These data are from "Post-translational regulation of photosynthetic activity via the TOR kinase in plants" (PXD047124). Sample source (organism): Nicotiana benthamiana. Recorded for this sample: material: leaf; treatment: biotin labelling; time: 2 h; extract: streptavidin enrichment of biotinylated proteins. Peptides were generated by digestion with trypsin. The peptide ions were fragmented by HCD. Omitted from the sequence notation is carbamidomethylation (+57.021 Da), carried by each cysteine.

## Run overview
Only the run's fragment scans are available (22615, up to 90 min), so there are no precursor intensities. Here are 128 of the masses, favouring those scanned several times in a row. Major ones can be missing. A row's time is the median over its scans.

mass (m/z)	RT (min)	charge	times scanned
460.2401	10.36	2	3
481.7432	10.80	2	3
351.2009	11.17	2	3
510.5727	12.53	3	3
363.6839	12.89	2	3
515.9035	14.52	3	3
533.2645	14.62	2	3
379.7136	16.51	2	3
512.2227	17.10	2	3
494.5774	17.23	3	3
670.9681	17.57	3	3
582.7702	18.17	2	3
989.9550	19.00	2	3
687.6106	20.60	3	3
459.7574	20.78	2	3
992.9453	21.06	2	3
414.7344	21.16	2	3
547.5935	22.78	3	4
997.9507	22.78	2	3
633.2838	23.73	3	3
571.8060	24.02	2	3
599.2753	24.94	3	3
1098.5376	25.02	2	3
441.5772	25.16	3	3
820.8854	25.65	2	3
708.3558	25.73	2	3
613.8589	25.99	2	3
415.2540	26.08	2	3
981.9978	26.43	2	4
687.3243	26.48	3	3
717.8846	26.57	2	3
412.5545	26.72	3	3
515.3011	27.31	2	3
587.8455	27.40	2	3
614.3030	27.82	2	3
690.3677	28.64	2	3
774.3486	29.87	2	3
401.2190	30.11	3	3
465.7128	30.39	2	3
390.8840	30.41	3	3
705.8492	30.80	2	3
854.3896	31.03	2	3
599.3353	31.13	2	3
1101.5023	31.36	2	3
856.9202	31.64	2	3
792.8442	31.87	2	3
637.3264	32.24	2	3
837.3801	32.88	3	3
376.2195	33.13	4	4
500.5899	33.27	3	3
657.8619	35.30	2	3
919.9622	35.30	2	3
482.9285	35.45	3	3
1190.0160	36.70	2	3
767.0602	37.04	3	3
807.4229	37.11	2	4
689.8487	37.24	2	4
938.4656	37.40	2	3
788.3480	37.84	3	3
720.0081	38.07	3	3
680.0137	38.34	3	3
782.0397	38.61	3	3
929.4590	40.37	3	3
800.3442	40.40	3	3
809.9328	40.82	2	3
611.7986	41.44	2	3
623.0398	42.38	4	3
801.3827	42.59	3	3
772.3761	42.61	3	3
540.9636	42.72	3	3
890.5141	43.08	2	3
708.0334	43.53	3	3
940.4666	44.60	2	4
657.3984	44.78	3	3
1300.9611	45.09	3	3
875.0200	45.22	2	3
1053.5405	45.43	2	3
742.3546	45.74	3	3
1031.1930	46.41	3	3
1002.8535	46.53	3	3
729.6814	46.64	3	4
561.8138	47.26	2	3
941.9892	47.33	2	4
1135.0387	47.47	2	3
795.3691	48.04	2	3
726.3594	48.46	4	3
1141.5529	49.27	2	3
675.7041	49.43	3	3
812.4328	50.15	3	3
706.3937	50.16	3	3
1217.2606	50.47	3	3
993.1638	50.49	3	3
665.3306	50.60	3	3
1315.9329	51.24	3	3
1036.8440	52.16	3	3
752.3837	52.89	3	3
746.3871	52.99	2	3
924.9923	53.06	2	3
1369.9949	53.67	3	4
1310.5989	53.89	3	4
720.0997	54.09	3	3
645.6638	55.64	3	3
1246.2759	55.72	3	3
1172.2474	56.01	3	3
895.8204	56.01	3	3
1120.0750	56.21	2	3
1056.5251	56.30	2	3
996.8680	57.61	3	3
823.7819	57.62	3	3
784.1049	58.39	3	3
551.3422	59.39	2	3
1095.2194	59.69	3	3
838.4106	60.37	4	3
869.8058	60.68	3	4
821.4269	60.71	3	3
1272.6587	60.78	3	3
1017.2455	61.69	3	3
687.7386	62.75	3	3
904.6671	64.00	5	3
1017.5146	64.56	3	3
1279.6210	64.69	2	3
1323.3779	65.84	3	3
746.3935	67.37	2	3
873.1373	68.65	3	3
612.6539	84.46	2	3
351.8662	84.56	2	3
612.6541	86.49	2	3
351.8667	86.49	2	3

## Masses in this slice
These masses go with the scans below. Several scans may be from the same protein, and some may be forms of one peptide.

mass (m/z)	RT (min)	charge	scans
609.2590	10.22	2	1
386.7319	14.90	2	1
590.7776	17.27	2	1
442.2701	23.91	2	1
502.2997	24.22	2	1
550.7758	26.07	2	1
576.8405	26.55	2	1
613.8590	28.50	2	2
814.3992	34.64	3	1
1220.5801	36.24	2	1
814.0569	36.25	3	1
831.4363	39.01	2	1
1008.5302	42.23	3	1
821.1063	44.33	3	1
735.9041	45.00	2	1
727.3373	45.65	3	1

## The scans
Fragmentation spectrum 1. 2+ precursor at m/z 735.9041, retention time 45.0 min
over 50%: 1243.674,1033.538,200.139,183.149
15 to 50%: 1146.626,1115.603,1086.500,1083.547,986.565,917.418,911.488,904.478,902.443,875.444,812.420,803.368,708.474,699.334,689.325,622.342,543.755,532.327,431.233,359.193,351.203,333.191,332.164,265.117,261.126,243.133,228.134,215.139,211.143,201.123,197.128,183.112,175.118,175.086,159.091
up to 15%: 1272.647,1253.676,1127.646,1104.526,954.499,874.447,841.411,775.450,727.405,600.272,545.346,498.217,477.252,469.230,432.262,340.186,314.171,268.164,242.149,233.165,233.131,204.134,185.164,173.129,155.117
Assignment: NIPIEEMVIVWK (0.99)
Protein: Sugar carrier protein C-like (LOC104237949, A0A1U7XVK1, Nicotiana sylvestris)
Peak labels:
- immonium W, 159.091
- a2, 200.139
- b2, 228.134
- y2, 333.191
- int PIE, 340.186
- y3, 432.262
- int PIEE, 469.230
- y4, 545.346
- int PIEEM, 600.272
- y10^2+, 622.342
- int PIEEMV, 699.334
- y6, 775.450
- y8, 1033.538
- y9, 1146.626
- y10, 1243.674

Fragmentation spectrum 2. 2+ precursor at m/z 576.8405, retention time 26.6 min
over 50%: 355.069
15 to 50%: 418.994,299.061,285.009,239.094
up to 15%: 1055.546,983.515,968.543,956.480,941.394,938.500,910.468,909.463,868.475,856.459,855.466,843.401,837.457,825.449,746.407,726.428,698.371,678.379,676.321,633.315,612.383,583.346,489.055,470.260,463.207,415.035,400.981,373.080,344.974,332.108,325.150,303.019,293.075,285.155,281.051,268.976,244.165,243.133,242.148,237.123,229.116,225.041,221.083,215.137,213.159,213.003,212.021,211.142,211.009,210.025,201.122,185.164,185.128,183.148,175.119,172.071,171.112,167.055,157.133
Assignment: ALIENPNLIR (0.90)
Protein: Homogentisate solanesyltransferase, chloroplastic (LOC104244646, A0A1U7YGQ3, Nicotiana sylvestris)
Peak labels:
- a2, 157.133
- y1, 175.119
- b2, 185.128
- y5, 612.383
- y6, 726.428
- y7-H2O, 837.457
- y7, 855.466
- y8, 968.543
Probable co-eluting peptide: VATGFTYLGPK (2+, m/z 577.32): b2 171.112, y2 244.165, y6 678.379, y7 825.449, b9 910.468, y9 983.515

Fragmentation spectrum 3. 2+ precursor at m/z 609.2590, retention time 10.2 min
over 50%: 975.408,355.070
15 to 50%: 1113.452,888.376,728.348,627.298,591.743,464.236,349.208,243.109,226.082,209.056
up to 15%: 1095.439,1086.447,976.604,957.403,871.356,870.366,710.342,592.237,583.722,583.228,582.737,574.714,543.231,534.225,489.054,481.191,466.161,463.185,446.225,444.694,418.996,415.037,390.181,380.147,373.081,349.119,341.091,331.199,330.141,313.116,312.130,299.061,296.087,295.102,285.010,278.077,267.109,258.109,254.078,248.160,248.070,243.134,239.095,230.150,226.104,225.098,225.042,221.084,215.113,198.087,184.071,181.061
Assignment: NQSCTYDTTK (0.99)
Protein: H(+)-exporting diphosphatase (NbPPA1.1, A0A238MN04, Nicotiana benthamiana)
Peak labels:
- a2, 215.113
- b2-H2O, 225.098
- b2-NH3, 226.082
- y2-H2O, 230.150
- b2, 243.109
- int SC, 248.070
- y2, 248.160
- b3-H2O, 312.130
- b3-NH3, 313.116
- b3, 330.141
- y3-H2O, 331.199
- int SCT, 349.119
- y3, 349.208
- int TYD, 380.147
- y7^2+, 444.694
- y4-H2O, 446.225
- y4, 464.236
- int TYDT, 481.191
- y9-H2O^2+, 543.231
- y5, 627.298
- y6-H2O, 710.342
- y6, 728.348
- y7-H2O, 870.366
- y7-NH3, 871.356
- y7, 888.376
- y8-H2O, 957.403
- y8, 975.408
- y9-NH3, 1086.447

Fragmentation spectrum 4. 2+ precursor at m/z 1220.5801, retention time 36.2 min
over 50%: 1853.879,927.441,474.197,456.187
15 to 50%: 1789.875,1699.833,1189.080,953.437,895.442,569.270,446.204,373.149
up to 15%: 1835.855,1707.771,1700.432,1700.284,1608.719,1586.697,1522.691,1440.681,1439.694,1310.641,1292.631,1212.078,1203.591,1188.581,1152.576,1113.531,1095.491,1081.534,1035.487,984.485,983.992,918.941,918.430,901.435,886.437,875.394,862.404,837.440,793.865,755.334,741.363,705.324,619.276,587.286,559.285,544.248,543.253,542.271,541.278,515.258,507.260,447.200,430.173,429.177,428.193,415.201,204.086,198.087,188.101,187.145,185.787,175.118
Assignment: [Gln->pyro-Glu]-QFNTIPGLM[Oxidation]EGTAKPDYATCVK (0.99)
Protein: H(+)-exporting diphosphatase (NbPPA1.1, A0A238MN04, Nicotiana benthamiana)
Peak labels:
- b3, 373.149
- int PGLM[Oxidation], 415.201
- a4, 446.204
- b4-H2O, 456.187
- b4, 474.197
- y4, 507.260
- a5, 559.285
- b5-H2O, 569.270
- b5, 587.286
- b7, 741.363
- y14^2+, 793.865
- y17-CH4SO^2+, 895.442
- y17-H2O^2+, 918.430
- y17-NH3^2+, 918.941
- y17^2+, 927.441
- y8, 953.437
- y18^2+, 983.992
- y18^2+ isotope, 984.485
- y9, 1081.534
- y10, 1152.576
- precursor-CH4SO^2+, 1188.581
- precursor-CH4SO^2+ isotope, 1189.080
- precursor-NH3^2+, 1212.078
- y12-H2O, 1292.631
- y12, 1310.641
- y13, 1439.694
- y14, 1586.697
- b16, 1699.833
- y17-CH4SO, 1789.875
- y17-H2O, 1835.855
- y17, 1853.879

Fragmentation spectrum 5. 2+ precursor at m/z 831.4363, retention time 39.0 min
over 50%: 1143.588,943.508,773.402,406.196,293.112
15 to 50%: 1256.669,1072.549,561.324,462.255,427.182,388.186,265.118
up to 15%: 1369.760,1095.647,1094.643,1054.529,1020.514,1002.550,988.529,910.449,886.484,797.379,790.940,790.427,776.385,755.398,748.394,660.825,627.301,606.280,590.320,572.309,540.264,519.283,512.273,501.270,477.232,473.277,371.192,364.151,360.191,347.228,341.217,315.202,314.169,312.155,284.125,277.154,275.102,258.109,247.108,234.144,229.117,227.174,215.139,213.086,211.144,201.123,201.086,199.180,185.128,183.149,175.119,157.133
Assignment: EYLIAEGLPDVDISK (0.99)
Protein: Phosphoglucomutase, cytoplasmic (LOC107794375, A0AC58SVF5, Nicotiana tabacum)
Peak labels:
- int IA-CO, 157.133
- int LP-CO, 183.149
- int IA, 185.128
- int LI-CO, 199.180
- int AE, 201.086
- int IS, 201.123
- int LP, 211.144
- int PD, 213.086
- int LI, 227.174
- int DI, 229.117
- y2, 234.144
- int AEG, 258.109
- a2, 265.118
- b2-H2O, 275.102
- int YL, 277.154
- b2, 293.112
- int PDV, 312.155
- int IAE, 314.169
- y3, 347.228
- int IAEG, 371.192
- b3-H2O, 388.186
- b3, 406.196
- int PDVD, 427.182
- y4, 462.255
- b4-H2O, 501.270
- b4, 519.283
- int PDVDI, 540.264
- y5, 561.324
- b5, 590.320
- int PDVDIS, 627.301
- y7-H2O, 755.398
- y7, 773.402
- b7, 776.385
- y8, 886.484
- y9, 943.508
- y10-H2O, 1054.529
- y10, 1072.549
- y11, 1143.588
- y12, 1256.669
- y13, 1369.760

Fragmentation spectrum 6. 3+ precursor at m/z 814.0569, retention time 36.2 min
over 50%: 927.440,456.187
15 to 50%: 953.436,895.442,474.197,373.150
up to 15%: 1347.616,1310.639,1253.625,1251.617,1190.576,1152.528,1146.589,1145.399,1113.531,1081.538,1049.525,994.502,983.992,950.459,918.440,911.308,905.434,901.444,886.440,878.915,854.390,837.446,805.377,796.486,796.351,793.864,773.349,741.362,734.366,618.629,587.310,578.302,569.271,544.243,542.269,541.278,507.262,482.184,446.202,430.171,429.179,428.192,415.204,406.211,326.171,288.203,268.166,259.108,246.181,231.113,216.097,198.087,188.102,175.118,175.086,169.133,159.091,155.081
Same neutral mass as scan 4, at another charge and at about the same time. The peaks in common include that scan's b7, y4, y8, y9, y12, y14^2+, y17^2+ and y18^2+.
Assignment: [Gln->pyro-Glu]-QFNTIPGLM[Oxidation]EGTAKPDYATCVK (0.99)
Protein: H(+)-exporting diphosphatase (NbPPA1.1, A0A238MN04, Nicotiana benthamiana)
Peak labels:
- int PG, 155.081
- int NT-CO, 188.102
- int NT-H2O, 198.087
- int NT, 216.097
- a2, 231.113
- y2, 246.181
- b2, 259.108
- int IPG, 268.166
- b3, 373.150
- y3, 406.211
- int PGLM[Oxidation], 415.204
- a4, 446.202
- b4-H2O, 456.187
- b4, 474.197
- y4, 507.262
- y9^2+, 541.278
- int PGLM[Oxidation]E, 544.243
- b5-H2O, 569.271
- y5, 578.302
- b7, 741.362
- y14^2+, 793.864
- y16^2+, 878.915
- y17-CH4SO^2+, 895.442
- y17-H2O^2+, 918.440
- y17^2+, 927.440
- y8, 953.436
- y18^2+, 983.992
- y9, 1081.538
- y11, 1253.625
- y12, 1310.639

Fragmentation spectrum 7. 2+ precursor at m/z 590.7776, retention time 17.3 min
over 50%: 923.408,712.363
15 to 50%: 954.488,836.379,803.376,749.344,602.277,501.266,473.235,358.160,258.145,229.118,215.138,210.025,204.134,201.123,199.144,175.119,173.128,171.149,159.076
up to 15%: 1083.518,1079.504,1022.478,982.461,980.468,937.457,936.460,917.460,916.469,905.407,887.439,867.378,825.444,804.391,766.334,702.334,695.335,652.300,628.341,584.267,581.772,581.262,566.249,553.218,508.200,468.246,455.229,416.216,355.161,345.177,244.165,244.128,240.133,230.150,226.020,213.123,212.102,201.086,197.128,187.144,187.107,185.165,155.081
Assignment: TGVSSFEGPDGK (0.99)
Protein: Phosphoglucomutase, cytoplasmic (LOC107794375, A0AC58SVF5, Nicotiana tabacum)
Peak labels:
- int GP, 155.081
- b2, 159.076
- y2-NH3, 187.107
- y2, 204.134
- a3, 230.150
- b3-H2O, 240.133
- int GVS, 244.128
- b3, 258.145
- b4, 345.177
- y4, 416.216
- y5-H2O, 455.229
- y5, 473.235
- precursor-H2O^2+, 581.772
- y6-H2O, 584.267
- y6, 602.277
- y7, 749.344
- y8, 836.379
- y9-H2O, 905.407
- y9, 923.408
- y10, 1022.478
- y11, 1079.504

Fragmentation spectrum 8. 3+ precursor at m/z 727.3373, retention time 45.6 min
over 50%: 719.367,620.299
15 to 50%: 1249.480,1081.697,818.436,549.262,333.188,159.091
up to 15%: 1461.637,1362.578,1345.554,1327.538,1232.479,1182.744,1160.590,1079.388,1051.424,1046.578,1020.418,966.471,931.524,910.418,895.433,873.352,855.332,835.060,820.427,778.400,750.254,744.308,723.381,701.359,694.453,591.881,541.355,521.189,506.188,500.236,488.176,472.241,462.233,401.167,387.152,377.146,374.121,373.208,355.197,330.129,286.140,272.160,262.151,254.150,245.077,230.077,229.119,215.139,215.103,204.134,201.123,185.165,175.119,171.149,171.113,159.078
Assignment: GIDDVDEEFNDLVVASEASR (0.99)
Protein: Sugar carrier protein C-like (LOC104237949, A0A1U7XVK1, Nicotiana sylvestris)
Peak labels:
- int AS, 159.078
- b2, 171.113
- y1, 175.119
- int ID-CO, 201.123
- int DV, 215.103
- int ID, 229.119
- int ND, 230.077
- int DE, 245.077
- y2, 262.151
- b3, 286.140
- int DDV, 330.129
- y3, 333.188
- int DEE, 374.121
- int FND, 377.146
- b4, 401.167
- y4, 462.233
- a5, 472.241
- b5, 500.236
- int EFND, 506.188
- int DEEF, 521.189
- y5, 549.262
- y6, 620.299
- y7-H2O, 701.359
- y7, 719.367
- b7, 744.308
- y8, 818.436
- b8-H2O, 855.332
- b8, 873.352
- y9, 931.524
- b9, 1020.418
- y11, 1160.590
- b11, 1249.480
- b12-NH3, 1345.554
- b12, 1362.578
- b13, 1461.637

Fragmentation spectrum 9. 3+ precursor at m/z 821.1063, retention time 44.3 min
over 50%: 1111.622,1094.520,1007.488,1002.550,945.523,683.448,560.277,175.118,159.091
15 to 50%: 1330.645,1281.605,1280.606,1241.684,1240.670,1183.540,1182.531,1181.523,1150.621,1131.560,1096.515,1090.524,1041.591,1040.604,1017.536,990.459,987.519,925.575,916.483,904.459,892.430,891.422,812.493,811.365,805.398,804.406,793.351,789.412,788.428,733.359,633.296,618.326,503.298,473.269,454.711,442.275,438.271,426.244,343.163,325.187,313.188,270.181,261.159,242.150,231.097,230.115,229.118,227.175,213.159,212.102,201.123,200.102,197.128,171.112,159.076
Assignment: QALYGYDPVLTEADLEPNIIVK (0.90)
Protein: Cellulose synthase (LOC104219343, A0A1U7VPJ1, Nicotiana sylvestris)
Peak labels:
- b2, 200.102
- b3, 313.188
- int PNI, 325.187
- int PNII, 438.271
- y6, 683.448
- b7-H2O, 793.351
- b7, 811.365
- y7, 812.493
- y8, 925.575
- b9-NH3, 990.459
- b9, 1007.488
- y9, 1040.604

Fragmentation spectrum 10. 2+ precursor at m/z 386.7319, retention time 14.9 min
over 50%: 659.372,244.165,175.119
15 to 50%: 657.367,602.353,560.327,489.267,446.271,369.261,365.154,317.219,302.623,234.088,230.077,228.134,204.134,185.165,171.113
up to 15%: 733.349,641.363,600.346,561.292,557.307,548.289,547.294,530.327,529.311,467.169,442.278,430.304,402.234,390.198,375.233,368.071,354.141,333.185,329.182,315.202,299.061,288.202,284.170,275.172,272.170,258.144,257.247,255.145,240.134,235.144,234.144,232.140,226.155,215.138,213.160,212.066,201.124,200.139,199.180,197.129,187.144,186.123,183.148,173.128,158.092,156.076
Assignment: LGLSSAPK (0.99)
Protein: SNAP25 homologous protein SNAP33 (LOC104247503, A0A1U7YRJ0, Nicotiana sylvestris)
Peak labels:
- b2, 171.113
- y2-H2O, 226.155
- int GLS-H2O, 240.134
- y2, 244.165
- int GLS, 258.144
- y3, 315.202
- y4, 402.234
- y5, 489.267
- y6, 602.353
- y7-H2O, 641.363
- y7, 659.372

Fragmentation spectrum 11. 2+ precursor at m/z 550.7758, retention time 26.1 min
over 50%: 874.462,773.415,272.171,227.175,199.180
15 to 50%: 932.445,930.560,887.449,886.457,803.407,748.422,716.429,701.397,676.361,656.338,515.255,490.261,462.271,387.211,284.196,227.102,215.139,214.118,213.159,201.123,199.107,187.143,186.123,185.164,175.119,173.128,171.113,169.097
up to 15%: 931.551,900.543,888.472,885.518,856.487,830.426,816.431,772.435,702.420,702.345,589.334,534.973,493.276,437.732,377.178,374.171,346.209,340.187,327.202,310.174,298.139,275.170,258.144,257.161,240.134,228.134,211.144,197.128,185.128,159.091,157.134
Assignment: APEFYFAQK (0.90)
Protein: Cellulose synthase (LOC104219343, A0A1U7VPJ1, Nicotiana sylvestris)
Peak labels:
- b2, 169.097
- y2-H2O, 257.161
- y2-NH3, 258.144
- y2, 275.170
- b3, 298.139
- y3, 346.209
- y4, 493.276
- y8^2+, 515.255
- y5, 656.338
- y6, 803.407
- y7, 932.445
Probable co-eluting peptide: LITPSVLSDR (2+, m/z 550.82): y1 175.119, b2 227.175, y3 377.178, y4 490.261, y5 589.334, y6 676.361, y7 773.415, y8 874.462

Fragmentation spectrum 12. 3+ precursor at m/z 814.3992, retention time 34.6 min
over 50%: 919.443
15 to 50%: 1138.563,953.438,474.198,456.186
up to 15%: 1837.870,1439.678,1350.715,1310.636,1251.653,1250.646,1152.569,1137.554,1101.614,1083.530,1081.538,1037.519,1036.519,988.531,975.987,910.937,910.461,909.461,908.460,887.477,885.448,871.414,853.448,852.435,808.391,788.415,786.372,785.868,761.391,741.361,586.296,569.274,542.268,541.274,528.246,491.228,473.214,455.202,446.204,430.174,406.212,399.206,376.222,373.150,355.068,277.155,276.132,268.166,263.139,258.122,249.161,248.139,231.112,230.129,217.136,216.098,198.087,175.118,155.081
Against scan 6, this peptide measures about 1.03 Da heavier. The peaks in common include scan 6's y3, y8, y9, y9^2+ and y12.
Assignment: QFNTIPGLMEGTAKPDYATCVK (0.99)
Protein: H(+)-exporting diphosphatase (NbPPA1.1, A0A238MN04, Nicotiana benthamiana)
Peak labels:
- int PG, 155.081
- int NT-H2O, 198.087
- int NT, 216.098
- a2, 248.139
- b2-H2O, 258.122
- int IPG, 268.166
- b2, 276.132
- b3-NH3, 373.150
- int PGLM, 399.206
- y3, 406.212
- b4-H2O, 473.214
- b4-NH3, 474.198
- b4, 491.228
- int PGLME, 528.246
- y9^2+, 541.274
- b5-H2O, 586.296
- y6, 741.361
- y14^2+, 785.868
- y14^2+ isotope, 786.372
- precursor-H2O^3+, 808.391
- b8-H2O, 853.448
- y17-NH3^2+, 910.937
- y17^2+, 919.443
- y8, 953.438
- y18^2+, 975.987
- y9, 1081.538
- y20^2+, 1083.530
- y10, 1152.569
- y12, 1310.636
- y13, 1439.678
- y17, 1837.870
Probable co-eluting peptide: IGNNEITVLVNDAEK (2+, m/z 814.93): y7 788.415, y8 887.477, y9 988.531, y10 1101.614

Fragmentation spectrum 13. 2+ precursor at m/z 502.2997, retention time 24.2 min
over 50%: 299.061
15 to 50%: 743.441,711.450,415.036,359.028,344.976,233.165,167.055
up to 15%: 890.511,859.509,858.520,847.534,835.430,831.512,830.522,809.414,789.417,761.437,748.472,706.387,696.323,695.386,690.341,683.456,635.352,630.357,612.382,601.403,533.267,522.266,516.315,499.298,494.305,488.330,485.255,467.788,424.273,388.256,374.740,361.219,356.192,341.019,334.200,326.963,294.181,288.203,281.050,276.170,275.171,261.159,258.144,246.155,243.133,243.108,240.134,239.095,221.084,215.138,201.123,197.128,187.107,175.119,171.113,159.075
Assignment: IFLENVIR (0.80)
Protein: Histone H4 (LOC104249611, A0A1U7Z0C3, Nicotiana sylvestris), if the peptide is right
Peak labels:
- y1, 175.119
- a2, 233.165
- b2, 261.159
- y2, 288.203
- y5, 630.357
- y6, 743.441
- y7, 890.511

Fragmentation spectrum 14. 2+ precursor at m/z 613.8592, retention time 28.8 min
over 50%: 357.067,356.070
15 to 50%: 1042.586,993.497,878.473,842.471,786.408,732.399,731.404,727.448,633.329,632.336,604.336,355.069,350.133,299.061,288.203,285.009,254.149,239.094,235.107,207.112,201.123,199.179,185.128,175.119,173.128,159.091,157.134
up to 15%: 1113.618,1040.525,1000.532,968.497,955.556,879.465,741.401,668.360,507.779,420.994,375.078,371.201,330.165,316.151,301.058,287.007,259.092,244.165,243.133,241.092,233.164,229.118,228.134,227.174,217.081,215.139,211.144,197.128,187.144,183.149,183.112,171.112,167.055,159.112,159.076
Assignment: IASIDIGSPVVR (0.99)
Protein: Uncharacterized protein LOC104219443 (LOC104219443, A0A1U7VU12, Nicotiana sylvestris)
Peak labels:
- a2, 157.134
- y1, 175.119
- b2, 185.128
- a3, 244.165
- b3-H2O, 254.149
- y7, 727.448
- y8, 842.471
- y9, 955.556
- y10, 1042.586
- y11, 1113.618
Probable co-eluting peptide: AYDFVSQEIR (2+, m/z 614.30): b2 235.107, y2 288.203, b3 350.133, y5 632.336, y6 731.404, y7 878.473, y8 993.497

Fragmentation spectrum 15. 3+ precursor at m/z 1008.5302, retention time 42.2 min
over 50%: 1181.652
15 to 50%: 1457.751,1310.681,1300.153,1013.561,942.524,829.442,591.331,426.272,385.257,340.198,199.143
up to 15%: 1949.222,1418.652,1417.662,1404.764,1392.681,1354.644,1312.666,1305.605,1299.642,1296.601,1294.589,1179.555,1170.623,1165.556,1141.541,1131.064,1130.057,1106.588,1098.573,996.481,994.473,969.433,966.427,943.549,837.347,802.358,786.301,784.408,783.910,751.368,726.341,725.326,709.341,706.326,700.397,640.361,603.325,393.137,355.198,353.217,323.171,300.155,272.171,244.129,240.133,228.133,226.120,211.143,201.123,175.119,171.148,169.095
Assignment: VVLNPNKPPM[Oxidation]QANFFEPAAIESIDIPR (0.99)
Protein: Uncharacterized protein LOC104219443 (LOC104219443, A0A1U7VU12, Nicotiana sylvestris)
Peak labels:
- int PA, 169.095
- a2, 171.148
- y1, 175.119
- b2, 199.143
- int SI, 201.123
- int IP, 211.143
- int LN, 228.133
- int PAA, 240.133
- y2, 272.171
- int PNK, 340.198
- int PAAI, 353.217
- y3, 385.257
- b4, 426.272
- y11^2+, 591.331
- y6, 700.397
- b14^2+, 783.910
- b14^2+ isotope, 784.408
- y7, 829.442
- y8, 942.524
- y9, 1013.561
- b10, 1106.588
- y20^2+, 1130.057
- y11, 1181.652
- y23^2+, 1299.642
- y23^2+ isotope, 1300.153
- y12, 1310.681
- y13, 1457.751

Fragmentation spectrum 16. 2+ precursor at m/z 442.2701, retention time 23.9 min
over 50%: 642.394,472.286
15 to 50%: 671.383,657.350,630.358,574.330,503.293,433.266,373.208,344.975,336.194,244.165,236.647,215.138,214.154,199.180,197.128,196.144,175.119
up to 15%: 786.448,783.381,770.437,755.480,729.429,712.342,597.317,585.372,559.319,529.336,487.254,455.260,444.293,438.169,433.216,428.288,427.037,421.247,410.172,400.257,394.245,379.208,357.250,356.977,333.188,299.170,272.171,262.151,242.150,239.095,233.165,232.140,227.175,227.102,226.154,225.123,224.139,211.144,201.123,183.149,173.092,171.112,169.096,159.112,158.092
Assignment: QLGLPISR (0.99)
Protein: Uncharacterized protein LOC104219443 (LOC104219443, A0A1U7VU12, Nicotiana sylvestris)
Peak labels:
- y1-NH3, 158.092
- y1, 175.119
- a2, 214.154
- b2-H2O, 224.139
- b2-NH3, 225.123
- y4^2+, 236.647
- b2, 242.150
- y2, 262.151
- b3, 299.170
- b4-H2O, 394.245
- precursor-H2O^2+, 433.266
- y4-NH3, 455.260
- y4, 472.286
- y5, 585.372
- y6, 642.394
- y7, 755.480

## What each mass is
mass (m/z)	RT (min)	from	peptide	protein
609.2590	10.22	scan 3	NQSCTYDTTK	NbPPA1.1
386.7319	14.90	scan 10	LGLSSAPK	SNAP25 homologous protein SNAP33 (A0A1U7YRJ0)
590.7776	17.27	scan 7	TGVSSFEGPDGK	Phosphoglucomutase, cytoplasmic (A0AC58SVF5)
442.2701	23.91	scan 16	QLGLPISR	Uncharacterized protein LOC104219443 (A0A1U7VU12)
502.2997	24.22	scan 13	IFLENVIR (uncertain)	Histone H4 (A0A1U7Z0C3), if the peptide is right
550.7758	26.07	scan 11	APEFYFAQK	Cellulose synthase (A0A1U7VPJ1)
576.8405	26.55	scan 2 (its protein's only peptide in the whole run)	ALIENPNLIR	Homogentisate solanesyltransferase, chloroplastic (A0A1U7YGQ3) (rests on one peptide)
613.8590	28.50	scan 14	IASIDIGSPVVR	Uncharacterized protein LOC104219443 (A0A1U7VU12)
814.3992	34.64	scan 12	QFNTIPGLMEGTAKPDYATCVK	NbPPA1.1
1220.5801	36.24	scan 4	[Gln->pyro-Glu]-QFNTIPGLM[Oxidation]EGTAKPDYATCVK	NbPPA1.1
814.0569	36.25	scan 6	[Gln->pyro-Glu]-QFNTIPGLM[Oxidation]EGTAKPDYATCVK	NbPPA1.1
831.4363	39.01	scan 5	EYLIAEGLPDVDISK	Phosphoglucomutase, cytoplasmic (A0AC58SVF5)
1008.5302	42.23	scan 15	VVLNPNKPPM[Oxidation]QANFFEPAAIESIDIPR	Uncharacterized protein LOC104219443 (A0A1U7VU12)
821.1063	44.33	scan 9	QALYGYDPVLTEADLEPNIIVK	Cellulose synthase (A0A1U7VPJ1)
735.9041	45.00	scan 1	NIPIEEMVIVWK	Sugar carrier protein C-like (A0A1U7XVK1)
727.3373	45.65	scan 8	GIDDVDEEFNDLVVASEASR	Sugar carrier protein C-like (A0A1U7XVK1)

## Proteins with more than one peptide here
- Scans 1 and 8: 2 peptides of Sugar carrier protein C-like (LOC104237949, A0A1U7XVK1, Nicotiana sylvestris). These scans cover residues 245-264 and 477-488 of its 523 residues.
- Scans 3, 4, 6 and 12: 2 peptides of H(+)-exporting diphosphatase (NbPPA1.1, A0A238MN04, Nicotiana benthamiana). These scans cover residues 121-130 and 611-632 of its 766 residues.
- Scans 5 and 7: 2 peptides of Phosphoglucomutase, cytoplasmic (LOC107794375, A0AC58SVF5, Nicotiana tabacum). These scans cover residues 163-189 of its 583 residues.
- Scans 9 and 11: 2 peptides of Cellulose synthase (LOC104219343, A0A1U7VPJ1, Nicotiana sylvestris). These scans cover residues 432-440 and 643-664 of its 1085 residues.
- Scans 14, 15 and 16: 3 peptides of Uncharacterized protein LOC104219443 (LOC104219443, A0A1U7VU12, Nicotiana sylvestris). These scans cover residues 54-65, 276-302 and 1187-1194 of its 1616 residues.